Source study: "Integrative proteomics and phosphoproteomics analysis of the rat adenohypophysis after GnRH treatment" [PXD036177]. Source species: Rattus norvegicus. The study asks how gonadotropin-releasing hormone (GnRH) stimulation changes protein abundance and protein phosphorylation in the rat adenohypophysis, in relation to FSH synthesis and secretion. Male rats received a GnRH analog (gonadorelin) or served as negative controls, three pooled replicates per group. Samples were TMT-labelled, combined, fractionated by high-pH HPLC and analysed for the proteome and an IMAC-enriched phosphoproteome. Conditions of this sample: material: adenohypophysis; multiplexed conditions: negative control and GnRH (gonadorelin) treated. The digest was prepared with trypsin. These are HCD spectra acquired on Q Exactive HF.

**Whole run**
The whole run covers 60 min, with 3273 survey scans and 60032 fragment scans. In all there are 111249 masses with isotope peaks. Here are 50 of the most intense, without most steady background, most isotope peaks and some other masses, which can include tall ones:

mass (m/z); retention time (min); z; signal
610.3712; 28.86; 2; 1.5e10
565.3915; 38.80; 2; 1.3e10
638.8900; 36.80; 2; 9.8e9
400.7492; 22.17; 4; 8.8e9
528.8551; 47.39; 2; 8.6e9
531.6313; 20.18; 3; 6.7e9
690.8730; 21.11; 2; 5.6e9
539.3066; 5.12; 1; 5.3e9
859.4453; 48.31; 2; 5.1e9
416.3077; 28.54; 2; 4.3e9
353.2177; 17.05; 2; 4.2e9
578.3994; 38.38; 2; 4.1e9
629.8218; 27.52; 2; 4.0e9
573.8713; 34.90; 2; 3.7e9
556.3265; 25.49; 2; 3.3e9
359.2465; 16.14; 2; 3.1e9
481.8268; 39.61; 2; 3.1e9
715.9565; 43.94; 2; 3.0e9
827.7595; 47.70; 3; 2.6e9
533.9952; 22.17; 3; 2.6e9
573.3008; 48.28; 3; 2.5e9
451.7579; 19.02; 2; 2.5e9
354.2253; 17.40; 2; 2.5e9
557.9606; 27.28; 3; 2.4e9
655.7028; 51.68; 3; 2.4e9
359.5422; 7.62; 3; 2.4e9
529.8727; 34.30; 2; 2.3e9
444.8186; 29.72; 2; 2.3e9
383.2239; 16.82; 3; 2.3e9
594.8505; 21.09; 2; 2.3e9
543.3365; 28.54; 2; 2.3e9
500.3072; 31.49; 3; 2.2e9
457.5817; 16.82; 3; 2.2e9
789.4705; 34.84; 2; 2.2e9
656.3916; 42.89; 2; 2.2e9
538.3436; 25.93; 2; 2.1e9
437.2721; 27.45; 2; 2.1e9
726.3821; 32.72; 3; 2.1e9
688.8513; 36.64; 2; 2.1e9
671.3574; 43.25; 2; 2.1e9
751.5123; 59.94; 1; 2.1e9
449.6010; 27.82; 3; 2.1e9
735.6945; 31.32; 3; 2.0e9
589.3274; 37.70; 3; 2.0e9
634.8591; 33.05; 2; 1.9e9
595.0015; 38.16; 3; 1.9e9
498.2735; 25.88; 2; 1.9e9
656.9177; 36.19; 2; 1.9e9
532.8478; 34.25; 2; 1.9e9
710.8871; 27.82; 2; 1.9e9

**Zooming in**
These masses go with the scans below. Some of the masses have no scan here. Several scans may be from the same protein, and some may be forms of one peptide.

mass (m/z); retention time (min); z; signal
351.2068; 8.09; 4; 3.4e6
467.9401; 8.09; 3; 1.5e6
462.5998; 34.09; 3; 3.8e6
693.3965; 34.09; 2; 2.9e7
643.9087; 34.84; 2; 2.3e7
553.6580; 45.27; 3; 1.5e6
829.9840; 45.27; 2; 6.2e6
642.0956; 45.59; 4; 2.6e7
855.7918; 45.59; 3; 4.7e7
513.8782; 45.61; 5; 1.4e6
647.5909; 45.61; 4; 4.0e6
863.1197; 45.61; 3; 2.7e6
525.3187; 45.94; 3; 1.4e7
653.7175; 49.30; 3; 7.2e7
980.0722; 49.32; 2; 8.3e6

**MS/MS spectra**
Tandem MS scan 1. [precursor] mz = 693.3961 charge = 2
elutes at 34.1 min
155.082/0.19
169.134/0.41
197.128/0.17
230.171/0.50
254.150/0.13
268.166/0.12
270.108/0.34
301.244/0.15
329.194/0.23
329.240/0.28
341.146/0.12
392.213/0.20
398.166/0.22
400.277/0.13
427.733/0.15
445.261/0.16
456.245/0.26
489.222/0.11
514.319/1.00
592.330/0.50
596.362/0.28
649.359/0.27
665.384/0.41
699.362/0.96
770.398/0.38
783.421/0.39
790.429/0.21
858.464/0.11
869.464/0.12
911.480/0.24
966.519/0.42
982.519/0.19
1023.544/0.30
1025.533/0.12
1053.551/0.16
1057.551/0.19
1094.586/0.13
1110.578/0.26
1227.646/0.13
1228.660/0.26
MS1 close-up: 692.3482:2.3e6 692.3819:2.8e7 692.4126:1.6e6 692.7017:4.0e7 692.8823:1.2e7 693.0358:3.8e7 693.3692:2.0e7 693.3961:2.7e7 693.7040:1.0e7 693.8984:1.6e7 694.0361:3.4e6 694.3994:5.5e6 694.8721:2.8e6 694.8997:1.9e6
Interpretation: (+229.16)-VAQFDYGK(+229.16)
Est. probability: 90%
Competing matches: nothing close
Annotated peaks:
155.082/0.19 "n/a"
169.134/0.41 "n/a"
197.128/0.17 "n/a"
230.171/0.50 "intact tag"
254.150/0.13 "n/a"
268.166/0.12 "n/a"
270.108/0.34 "n/a"
301.244/0.15 "a1"
329.194/0.23 "n/a"
329.240/0.28 "b1"
341.146/0.12 "n/a"
392.213/0.20 "n/a"
398.166/0.22 "n/a"
400.277/0.13 "b2"
427.733/0.15 "n/a"
445.261/0.16 "n/a"
456.245/0.26 "n/a"
489.222/0.11 "n/a"
514.319/1.00 "n/a"
592.330/0.50 "n/a"
596.362/0.28 "y3"
649.359/0.27 "n/a"
665.384/0.41 "n/a"
699.362/0.96 "n/a"
770.398/0.38 "n/a"
783.421/0.39 "n/a"
790.429/0.21 "b5"
858.464/0.11 "y5"
869.464/0.12 "n/a"
911.480/0.24 "n/a"
966.519/0.42 "n/a"
982.519/0.19 "n/a"
1023.544/0.30 "n/a"
1025.533/0.12 "n/a"
1053.551/0.16 "n/a"
1057.551/0.19 "y7"
1094.586/0.13 "n/a"
1110.578/0.26 "n/a"
1227.646/0.13 "n/a"
1228.660/0.26 "n/a"
Probably mixed in: (+229.16)-VGQPGDAGAAGPVAPLC(+57.02)PGR [z=3] - y3 at 329.194, y4 at 489.222, b3 at 514.319, y6 at 699.362, y7 at 770.398, b6 at 783.421, y8 at 869.464, b8 at 911.480, y9 at 966.519, b9 at 982.519, y10 at 1023.544, b10 at 1053.551, y11 at 1094.586, b11 at 1110.578

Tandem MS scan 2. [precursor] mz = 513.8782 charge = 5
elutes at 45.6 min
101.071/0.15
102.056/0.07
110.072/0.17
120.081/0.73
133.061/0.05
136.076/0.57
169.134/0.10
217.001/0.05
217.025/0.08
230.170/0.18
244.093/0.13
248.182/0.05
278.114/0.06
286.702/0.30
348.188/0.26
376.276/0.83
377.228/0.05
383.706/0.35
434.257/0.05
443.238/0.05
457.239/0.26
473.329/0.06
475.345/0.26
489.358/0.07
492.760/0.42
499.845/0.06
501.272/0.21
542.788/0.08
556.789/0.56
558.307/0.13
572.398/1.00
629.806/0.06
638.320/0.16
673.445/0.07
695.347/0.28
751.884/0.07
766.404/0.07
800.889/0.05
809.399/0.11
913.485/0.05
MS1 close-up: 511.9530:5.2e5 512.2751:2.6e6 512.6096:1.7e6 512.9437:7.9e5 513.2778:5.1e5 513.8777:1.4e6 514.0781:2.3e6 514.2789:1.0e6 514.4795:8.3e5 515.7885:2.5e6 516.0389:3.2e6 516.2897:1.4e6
Interpretation: (+229.16)-EGAAHAFAQYNLDQFTPVK(+229.16)
Est. probability: 99%
Competing matches: nothing close
Annotated peaks:
101.071/0.15 "Q immonium"
102.056/0.07 "E immonium"
110.072/0.17 "H immonium"
120.081/0.73 "F immonium"
133.061/0.05 "n/a"
136.076/0.57 "Y immonium"
169.134/0.10 "n/a"
217.001/0.05 "n/a"
217.025/0.08 "n/a"
230.170/0.18 "intact tag"
244.093/0.13 "int(DQ)"
248.182/0.05 "n/a"
278.114/0.06 "int(YN)"
286.702/0.30 "y3^2"
348.188/0.26 "b5^2"
376.276/0.83 "y1"
377.228/0.05 "n/a"
383.706/0.35 "b6^2"
434.257/0.05 "n/a"
443.238/0.05 "n/a"
457.239/0.26 "b7^2"
473.329/0.06 "n/a"
475.345/0.26 "y2"
489.358/0.07 "n/a"
492.760/0.42 "b8^2"
499.845/0.06 "n/a"
501.272/0.21 "n/a"
542.788/0.08 "n/a"
556.789/0.56 "b9^2"
558.307/0.13 "b4"
572.398/1.00 "y3"
629.806/0.06 "b10-17^2"
638.320/0.16 "b10^2"
673.445/0.07 "y4"
695.347/0.28 "b11^2"
751.884/0.07 "b12^2"
766.404/0.07 "b6"
800.889/0.05 "b13-17^2"
809.399/0.11 "b13^2"
913.485/0.05 "n/a"

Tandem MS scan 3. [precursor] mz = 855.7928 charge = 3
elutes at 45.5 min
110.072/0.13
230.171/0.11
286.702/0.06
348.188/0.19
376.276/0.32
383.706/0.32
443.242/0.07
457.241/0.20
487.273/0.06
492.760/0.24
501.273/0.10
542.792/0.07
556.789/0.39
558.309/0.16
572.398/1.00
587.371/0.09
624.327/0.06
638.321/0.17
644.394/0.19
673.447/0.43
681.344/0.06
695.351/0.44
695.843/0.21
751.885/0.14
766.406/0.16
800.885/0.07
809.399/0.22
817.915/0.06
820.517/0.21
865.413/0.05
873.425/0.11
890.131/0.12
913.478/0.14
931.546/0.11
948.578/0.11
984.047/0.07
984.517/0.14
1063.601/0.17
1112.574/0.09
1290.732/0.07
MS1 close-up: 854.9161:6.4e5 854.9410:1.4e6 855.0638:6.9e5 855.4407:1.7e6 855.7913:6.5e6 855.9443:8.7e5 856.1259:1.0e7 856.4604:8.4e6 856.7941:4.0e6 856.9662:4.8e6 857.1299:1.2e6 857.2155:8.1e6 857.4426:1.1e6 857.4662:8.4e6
The same neutral mass as scan 2, at another charge and at about the same time. Recurring here: scan 2's b9^2, b10^2, b12^2, b13^2, y1, y3, y3^2 and y4.
Interpretation: (+229.16)-EGAAHAFAQYNLDQFTPVK(+229.16)
Est. probability: 99%
Competing matches: nothing close
Annotated peaks:
110.072/0.13 "H immonium"
230.171/0.11 "intact tag"
286.702/0.06 "y3^2"
348.188/0.19 "b5^2"
376.276/0.32 "y1"
383.706/0.32 "b6^2"
443.242/0.07 "n/a"
457.241/0.20 "b7^2"
487.273/0.06 "b3"
492.760/0.24 "b8^2"
501.273/0.10 "n/a"
542.792/0.07 "n/a"
556.789/0.39 "b9^2"
558.309/0.16 "b4"
572.398/1.00 "y3"
587.371/0.09 "n/a"
624.327/0.06 "n/a"
638.321/0.17 "b10^2"
644.394/0.19 "n/a"
673.447/0.43 "y4"
681.344/0.06 "n/a"
695.351/0.44 "n/a"
695.843/0.21 "n/a"
751.885/0.14 "b12^2"
766.406/0.16 "b6"
800.885/0.07 "b13-17^2"
809.399/0.22 "b13^2"
817.915/0.06 "n/a"
820.517/0.21 "y5"
865.413/0.05 "n/a"
873.425/0.11 "b14^2"
890.131/0.12 "n/a"
913.478/0.14 "b7"
931.546/0.11 "y6-17"
948.578/0.11 "y6"
984.047/0.07 "n/a"
984.517/0.14 "b8"
1063.601/0.17 "y7"
1112.574/0.09 "b9"
1290.732/0.07 "y9"

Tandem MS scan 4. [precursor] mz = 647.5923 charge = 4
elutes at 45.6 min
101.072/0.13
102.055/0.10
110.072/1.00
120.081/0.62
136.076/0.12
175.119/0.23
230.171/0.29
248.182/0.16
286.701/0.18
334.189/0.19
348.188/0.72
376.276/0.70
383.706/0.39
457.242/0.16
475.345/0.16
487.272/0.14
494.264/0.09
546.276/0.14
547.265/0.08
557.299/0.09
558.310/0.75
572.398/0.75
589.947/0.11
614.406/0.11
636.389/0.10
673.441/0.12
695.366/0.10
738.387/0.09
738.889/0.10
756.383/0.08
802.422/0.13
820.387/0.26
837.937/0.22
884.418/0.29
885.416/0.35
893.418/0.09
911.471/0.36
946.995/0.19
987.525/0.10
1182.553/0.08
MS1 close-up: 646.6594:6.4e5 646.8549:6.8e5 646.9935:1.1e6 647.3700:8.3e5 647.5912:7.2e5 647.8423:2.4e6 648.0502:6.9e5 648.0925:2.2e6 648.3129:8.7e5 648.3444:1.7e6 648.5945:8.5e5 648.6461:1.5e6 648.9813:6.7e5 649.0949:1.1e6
Relative to scan 3, this peptide measures about 21.98 Da heavier. Shared peaks include scan 3's b4, b5^2, b6^2, b7^2, y1, y3, y3^2 and y4. Moved by the same mass, divided by the ion's charge: scan 3's b13^2 to 820.387, b14^2 to 884.418.
Interpretation: (+229.16)-EGAAHAFAQYNLDQFTPVK(+229.16) plus a sodium ion in place of a proton (+21.982 Da), site not determined
Est. probability: 90%
Competing matches: nothing close
Annotated peaks:
101.072/0.13 "Q immonium"
102.055/0.10 "E immonium"
110.072/1.00 "H immonium"
120.081/0.62 "F immonium"
136.076/0.12 "Y immonium"
175.119/0.23 "n/a"
230.171/0.29 "intact tag"
248.182/0.16 "n/a"
286.701/0.18 "y3^2"
334.189/0.19 "n/a"
348.188/0.72 "b5^2"
376.276/0.70 "y1"
383.706/0.39 "b6^2"
457.242/0.16 "b7^2"
475.345/0.16 "y2"
487.272/0.14 "b3"
494.264/0.09 "n/a"
546.276/0.14 "n/a"
547.265/0.08 "n/a"
557.299/0.09 "n/a"
558.310/0.75 "b4"
572.398/0.75 "y3"
589.947/0.11 "n/a"
614.406/0.11 "n/a"
636.389/0.10 "n/a"
673.441/0.12 "y4"
695.366/0.10 "b5"
738.387/0.09 "y10^2"
738.889/0.10 "y10^2 13C"
756.383/0.08 "n/a"
802.422/0.13 "y11^2"
820.387/0.26 "b13^2"
837.937/0.22 "y12^2"
884.418/0.29 "b14^2"
885.416/0.35 "n/a"
893.418/0.09 "n/a"
911.471/0.36 "y13^2"
946.995/0.19 "y14^2"
987.525/0.10 "n/a"
1182.553/0.08 "n/a"

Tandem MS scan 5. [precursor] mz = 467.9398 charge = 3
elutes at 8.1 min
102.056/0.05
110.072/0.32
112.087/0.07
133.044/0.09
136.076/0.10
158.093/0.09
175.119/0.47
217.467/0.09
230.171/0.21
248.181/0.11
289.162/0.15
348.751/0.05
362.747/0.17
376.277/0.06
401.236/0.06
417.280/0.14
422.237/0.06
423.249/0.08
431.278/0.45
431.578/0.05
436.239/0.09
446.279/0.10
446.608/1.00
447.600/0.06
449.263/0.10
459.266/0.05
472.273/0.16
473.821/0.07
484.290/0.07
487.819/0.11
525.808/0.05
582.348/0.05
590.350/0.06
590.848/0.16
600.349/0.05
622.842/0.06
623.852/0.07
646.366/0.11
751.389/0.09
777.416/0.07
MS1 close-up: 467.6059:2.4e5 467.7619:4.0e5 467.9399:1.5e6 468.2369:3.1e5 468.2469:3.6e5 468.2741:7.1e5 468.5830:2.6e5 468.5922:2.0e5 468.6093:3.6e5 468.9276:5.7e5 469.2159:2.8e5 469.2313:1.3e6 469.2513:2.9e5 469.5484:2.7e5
Interpretation: (+229.16)-HK(+229.16)NEM(+15.99)LR
Est. probability: 95%
Competing matches: nothing close
Annotated peaks:
102.056/0.05 "E immonium"
110.072/0.32 "H immonium"
112.087/0.07 "R-17 immonium"
133.044/0.09 "n/a"
136.076/0.10 "n/a"
158.093/0.09 "y1-17"
175.119/0.47 "y1"
217.467/0.09 "n/a"
230.171/0.21 "intact tag"
248.181/0.11 "n/a"
289.162/0.15 "n/a"
348.751/0.05 "n/a"
362.747/0.17 "b2^2"
376.277/0.06 "n/a"
401.236/0.06 "n/a"
417.280/0.14 "n/a"
422.237/0.06 "n/a"
423.249/0.08 "n/a"
431.278/0.45 "n/a"
431.578/0.05 "n/a"
436.239/0.09 "n/a"
446.279/0.10 "n/a"
446.608/1.00 "prec-64^3"
447.600/0.06 "n/a"
449.263/0.10 "n/a"
459.266/0.05 "n/a"
472.273/0.16 "n/a"
473.821/0.07 "n/a"
484.290/0.07 "b4^2"
487.819/0.11 "n/a"
525.808/0.05 "n/a"
582.348/0.05 "n/a"
590.350/0.06 "n/a"
590.848/0.16 "n/a"
600.349/0.05 "n/a"
622.842/0.06 "n/a"
623.852/0.07 "n/a"
646.366/0.11 "n/a"
751.389/0.09 "n/a"
777.416/0.07 "n/a"

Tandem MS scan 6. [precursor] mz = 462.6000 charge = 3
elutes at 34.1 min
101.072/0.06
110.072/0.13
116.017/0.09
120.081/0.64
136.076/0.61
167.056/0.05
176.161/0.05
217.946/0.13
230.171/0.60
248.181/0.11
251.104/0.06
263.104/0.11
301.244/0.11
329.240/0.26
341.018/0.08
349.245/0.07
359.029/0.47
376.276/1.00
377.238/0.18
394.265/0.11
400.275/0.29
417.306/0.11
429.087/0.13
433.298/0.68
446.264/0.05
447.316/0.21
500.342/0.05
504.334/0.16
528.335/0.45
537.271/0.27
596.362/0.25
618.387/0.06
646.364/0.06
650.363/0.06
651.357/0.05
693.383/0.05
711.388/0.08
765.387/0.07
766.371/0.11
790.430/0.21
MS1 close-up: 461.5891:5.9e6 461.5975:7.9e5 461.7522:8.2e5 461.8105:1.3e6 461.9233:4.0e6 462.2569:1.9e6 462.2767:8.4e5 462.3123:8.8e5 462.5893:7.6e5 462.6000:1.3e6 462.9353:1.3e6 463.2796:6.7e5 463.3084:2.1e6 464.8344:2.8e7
The same neutral mass as scan 1, in a different charge state and at about the same time. The peaks in common include that scan's b1, b2, b5 and y3.
Interpretation: (+229.16)-VAQFDYGK(+229.16)
Est. probability: 99%
Competing matches: nothing close
Annotated peaks:
101.072/0.06 "Q immonium"
110.072/0.13 "n/a"
116.017/0.09 "n/a"
120.081/0.64 "F immonium"
136.076/0.61 "Y immonium"
167.056/0.05 "n/a"
176.161/0.05 "n/a"
217.946/0.13 "n/a"
230.171/0.60 "intact tag"
248.181/0.11 "n/a"
251.104/0.06 "n/a"
263.104/0.11 "int(FD)"
301.244/0.11 "a1"
329.240/0.26 "b1"
341.018/0.08 "n/a"
349.245/0.07 "n/a"
359.029/0.47 "n/a"
376.276/1.00 "y1"
377.238/0.18 "n/a"
394.265/0.11 "n/a"
400.275/0.29 "b2"
417.306/0.11 "n/a"
429.087/0.13 "n/a"
433.298/0.68 "y2"
446.264/0.05 "n/a"
447.316/0.21 "n/a"
500.342/0.05 "a3"
504.334/0.16 "n/a"
528.335/0.45 "b3"
537.271/0.27 "n/a"
596.362/0.25 "y3"
618.387/0.06 "n/a"
646.364/0.06 "n/a"
650.363/0.06 "n/a"
651.357/0.05 "n/a"
693.383/0.05 "y4-18"
711.388/0.08 "y4"
765.387/0.07 "n/a"
766.371/0.11 "n/a"
790.430/0.21 "b5"

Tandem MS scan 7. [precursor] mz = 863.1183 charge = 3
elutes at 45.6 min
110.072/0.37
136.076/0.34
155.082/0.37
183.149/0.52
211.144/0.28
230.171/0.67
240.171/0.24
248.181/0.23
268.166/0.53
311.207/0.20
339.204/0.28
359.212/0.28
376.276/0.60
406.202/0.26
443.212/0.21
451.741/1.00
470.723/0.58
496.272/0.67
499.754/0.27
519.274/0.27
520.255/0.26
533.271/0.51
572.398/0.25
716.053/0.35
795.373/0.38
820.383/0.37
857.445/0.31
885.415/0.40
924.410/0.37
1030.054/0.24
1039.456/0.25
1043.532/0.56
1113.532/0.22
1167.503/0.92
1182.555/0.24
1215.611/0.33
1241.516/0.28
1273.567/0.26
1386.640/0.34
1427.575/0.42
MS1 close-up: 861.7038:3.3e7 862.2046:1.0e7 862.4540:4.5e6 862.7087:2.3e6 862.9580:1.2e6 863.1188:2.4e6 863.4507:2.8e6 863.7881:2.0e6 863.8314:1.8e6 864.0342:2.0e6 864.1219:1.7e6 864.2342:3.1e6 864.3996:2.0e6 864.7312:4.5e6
Interpretation: unassigned

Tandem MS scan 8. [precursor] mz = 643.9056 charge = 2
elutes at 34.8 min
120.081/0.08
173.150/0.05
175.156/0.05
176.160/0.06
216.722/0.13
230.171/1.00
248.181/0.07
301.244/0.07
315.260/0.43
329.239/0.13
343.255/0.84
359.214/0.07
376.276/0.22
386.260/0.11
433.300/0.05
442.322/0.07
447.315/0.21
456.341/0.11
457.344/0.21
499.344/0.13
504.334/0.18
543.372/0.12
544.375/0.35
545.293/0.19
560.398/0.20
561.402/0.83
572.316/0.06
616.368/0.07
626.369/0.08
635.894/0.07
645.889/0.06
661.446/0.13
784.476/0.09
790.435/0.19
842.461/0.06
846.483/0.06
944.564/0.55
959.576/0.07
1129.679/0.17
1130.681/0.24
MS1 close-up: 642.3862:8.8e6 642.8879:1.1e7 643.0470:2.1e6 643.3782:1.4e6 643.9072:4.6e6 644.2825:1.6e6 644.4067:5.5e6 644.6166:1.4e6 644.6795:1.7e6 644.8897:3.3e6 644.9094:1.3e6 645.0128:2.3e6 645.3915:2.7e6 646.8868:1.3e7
Interpretation: (+229.16)-IPADTLAK(+229.16)
Est. probability: 90%
Competing matches: nothing close
Annotated peaks:
120.081/0.08 "n/a"
173.150/0.05 "n/a"
175.156/0.05 "n/a"
176.160/0.06 "n/a"
216.722/0.13 "n/a"
230.171/1.00 "intact tag"
248.181/0.07 "n/a"
301.244/0.07 "n/a"
315.260/0.43 "a1"
329.239/0.13 "n/a"
343.255/0.84 "b1"
359.214/0.07 "n/a"
376.276/0.22 "y1"
386.260/0.11 "n/a"
433.300/0.05 "n/a"
442.322/0.07 "n/a"
447.315/0.21 "y2"
456.341/0.11 "n/a"
457.344/0.21 "n/a"
499.344/0.13 "n/a"
504.334/0.18 "n/a"
543.372/0.12 "y3-17"
544.375/0.35 "n/a"
545.293/0.19 "n/a"
560.398/0.20 "y3"
561.402/0.83 "n/a"
572.316/0.06 "n/a"
616.368/0.07 "n/a"
626.369/0.08 "b4"
635.894/0.07 "n/a"
645.889/0.06 "n/a"
661.446/0.13 "y4"
784.476/0.09 "n/a"
790.435/0.19 "n/a"
842.461/0.06 "n/a"
846.483/0.06 "n/a"
944.564/0.55 "y7"
959.576/0.07 "n/a"
1129.679/0.17 "n/a"
1130.681/0.24 "n/a"

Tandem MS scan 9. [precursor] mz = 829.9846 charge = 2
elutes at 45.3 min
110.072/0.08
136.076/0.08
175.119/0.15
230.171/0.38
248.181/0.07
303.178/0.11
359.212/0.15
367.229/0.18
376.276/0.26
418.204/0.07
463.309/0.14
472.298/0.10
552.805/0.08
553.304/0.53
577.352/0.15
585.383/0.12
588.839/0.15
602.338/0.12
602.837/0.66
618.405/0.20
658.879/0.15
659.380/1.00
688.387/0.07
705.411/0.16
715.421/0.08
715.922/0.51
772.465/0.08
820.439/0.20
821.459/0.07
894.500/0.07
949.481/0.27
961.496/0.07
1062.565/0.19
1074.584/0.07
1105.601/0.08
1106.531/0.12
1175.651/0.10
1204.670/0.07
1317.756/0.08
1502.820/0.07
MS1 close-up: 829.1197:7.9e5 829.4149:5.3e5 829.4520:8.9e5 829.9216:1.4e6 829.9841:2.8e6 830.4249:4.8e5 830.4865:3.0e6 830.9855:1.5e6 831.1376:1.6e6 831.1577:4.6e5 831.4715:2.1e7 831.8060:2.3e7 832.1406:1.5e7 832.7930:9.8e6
Interpretation: (+229.16)-ELLITETQEVVR
Est. probability: 90%
Competing matches: nothing close
Annotated peaks:
110.072/0.08 "n/a"
136.076/0.08 "n/a"
175.119/0.15 "y1"
230.171/0.38 "intact tag"
248.181/0.07 "n/a"
303.178/0.11 "n/a"
359.212/0.15 "b1"
367.229/0.18 "n/a"
376.276/0.26 "n/a"
418.204/0.07 "n/a"
463.309/0.14 "n/a"
472.298/0.10 "b2"
552.805/0.08 "n/a"
553.304/0.53 "n/a"
577.352/0.15 "n/a"
585.383/0.12 "b3"
588.839/0.15 "n/a"
602.338/0.12 "n/a"
602.837/0.66 "n/a"
618.405/0.20 "n/a"
658.879/0.15 "n/a"
659.380/1.00 "n/a"
688.387/0.07 "n/a"
705.411/0.16 "n/a"
715.421/0.08 "n/a"
715.922/0.51 "n/a"
772.465/0.08 "n/a"
820.439/0.20 "n/a"
821.459/0.07 "n/a"
894.500/0.07 "n/a"
949.481/0.27 "n/a"
961.496/0.07 "y8"
1062.565/0.19 "n/a"
1074.584/0.07 "y9"
1105.601/0.08 "n/a"
1106.531/0.12 "n/a"
1175.651/0.10 "n/a"
1204.670/0.07 "n/a"
1317.756/0.08 "n/a"
1502.820/0.07 "n/a"

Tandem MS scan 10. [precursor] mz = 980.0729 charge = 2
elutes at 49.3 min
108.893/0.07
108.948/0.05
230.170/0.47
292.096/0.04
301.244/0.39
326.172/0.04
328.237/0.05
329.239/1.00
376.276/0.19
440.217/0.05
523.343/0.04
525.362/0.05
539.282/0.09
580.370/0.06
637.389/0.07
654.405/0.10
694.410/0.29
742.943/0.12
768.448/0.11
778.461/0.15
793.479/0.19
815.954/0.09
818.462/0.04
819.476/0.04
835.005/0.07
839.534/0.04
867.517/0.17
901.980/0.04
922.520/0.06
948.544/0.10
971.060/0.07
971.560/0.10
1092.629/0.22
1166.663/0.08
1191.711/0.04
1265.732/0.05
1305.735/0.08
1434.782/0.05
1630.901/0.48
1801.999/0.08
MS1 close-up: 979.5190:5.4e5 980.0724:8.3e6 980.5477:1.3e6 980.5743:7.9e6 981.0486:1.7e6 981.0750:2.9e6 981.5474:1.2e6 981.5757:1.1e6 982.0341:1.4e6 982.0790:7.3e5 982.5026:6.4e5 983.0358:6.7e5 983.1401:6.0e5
Interpretation: (+229.16)-VPVENVLGEVGGGFK(+229.16)
Est. probability: 99%
Competing matches: nothing close
Annotated peaks:
108.893/0.07 "n/a"
108.948/0.05 "n/a"
230.170/0.47 "intact tag"
292.096/0.04 "n/a"
301.244/0.39 "a1"
326.172/0.04 "int(PVE)"
328.237/0.05 "n/a"
329.239/1.00 "b1"
376.276/0.19 "y1"
440.217/0.05 "int(PVEN)"
523.343/0.04 "y2"
525.362/0.05 "b3"
539.282/0.09 "int(PVENV)"
580.370/0.06 "y3"
637.389/0.07 "y4"
654.405/0.10 "b4"
694.410/0.29 "y5"
742.943/0.12 "n/a"
768.448/0.11 "b5"
778.461/0.15 "n/a"
793.479/0.19 "y6"
815.954/0.09 "y14^2"
818.462/0.04 "n/a"
819.476/0.04 "n/a"
835.005/0.07 "n/a"
839.534/0.04 "n/a"
867.517/0.17 "b6"
901.980/0.04 "n/a"
922.520/0.06 "y7"
948.544/0.10 "n/a"
971.060/0.07 "prec-18^2"
971.560/0.10 "prec-17^2"
1092.629/0.22 "y9"
1166.663/0.08 "b9"
1191.711/0.04 "n/a"
1265.732/0.05 "b10"
1305.735/0.08 "y11"
1434.782/0.05 "y12"
1630.901/0.48 "y14"
1801.999/0.08 "n/a"

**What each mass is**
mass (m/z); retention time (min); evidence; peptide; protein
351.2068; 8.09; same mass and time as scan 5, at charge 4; (+229.16)-HK(+229.16)NEM(+15.99)LR; Atad3a
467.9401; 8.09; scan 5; (+229.16)-HK(+229.16)NEM(+15.99)LR; Atad3a
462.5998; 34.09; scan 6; (+229.16)-VAQFDYGK(+229.16); Atad3a
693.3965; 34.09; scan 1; (+229.16)-VAQFDYGK(+229.16); Atad3a
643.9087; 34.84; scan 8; (+229.16)-IPADTLAK(+229.16); Acad9
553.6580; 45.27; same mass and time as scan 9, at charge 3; (+229.16)-ELLITETQEVVR; Mdn1
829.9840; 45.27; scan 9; (+229.16)-ELLITETQEVVR; Mdn1
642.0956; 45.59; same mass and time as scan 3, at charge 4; (+229.16)-EGAAHAFAQYNLDQFTPVK(+229.16); Capza2
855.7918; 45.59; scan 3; (+229.16)-EGAAHAFAQYNLDQFTPVK(+229.16); Capza2
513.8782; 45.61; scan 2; (+229.16)-EGAAHAFAQYNLDQFTPVK(+229.16); Capza2
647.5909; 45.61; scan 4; (+229.16)-EGAAHAFAQYNLDQFTPVK(+229.16) + a sodium ion in place of a proton (+21.982 Da) (site open); Capza2
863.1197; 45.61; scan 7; unknown; -
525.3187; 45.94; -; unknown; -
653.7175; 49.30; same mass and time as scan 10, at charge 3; (+229.16)-VPVENVLGEVGGGFK(+229.16); Acad9
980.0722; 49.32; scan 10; (+229.16)-VPVENVLGEVGGGFK(+229.16); Acad9

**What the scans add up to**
- Scans 1, 5 and 6: 2 peptides of ATPase family AAA domain-containing protein 3A (Atad3a, Q3KRE0). These scans cover residues 181-187 and 505-512 of its 591 residues.
- Scans 8 and 10: 2 peptides of Complex I assembly factor ACAD9, mitochondrial (Acad9, B1WC61). These scans cover residues 97-104 and 284-298 of its 625 residues.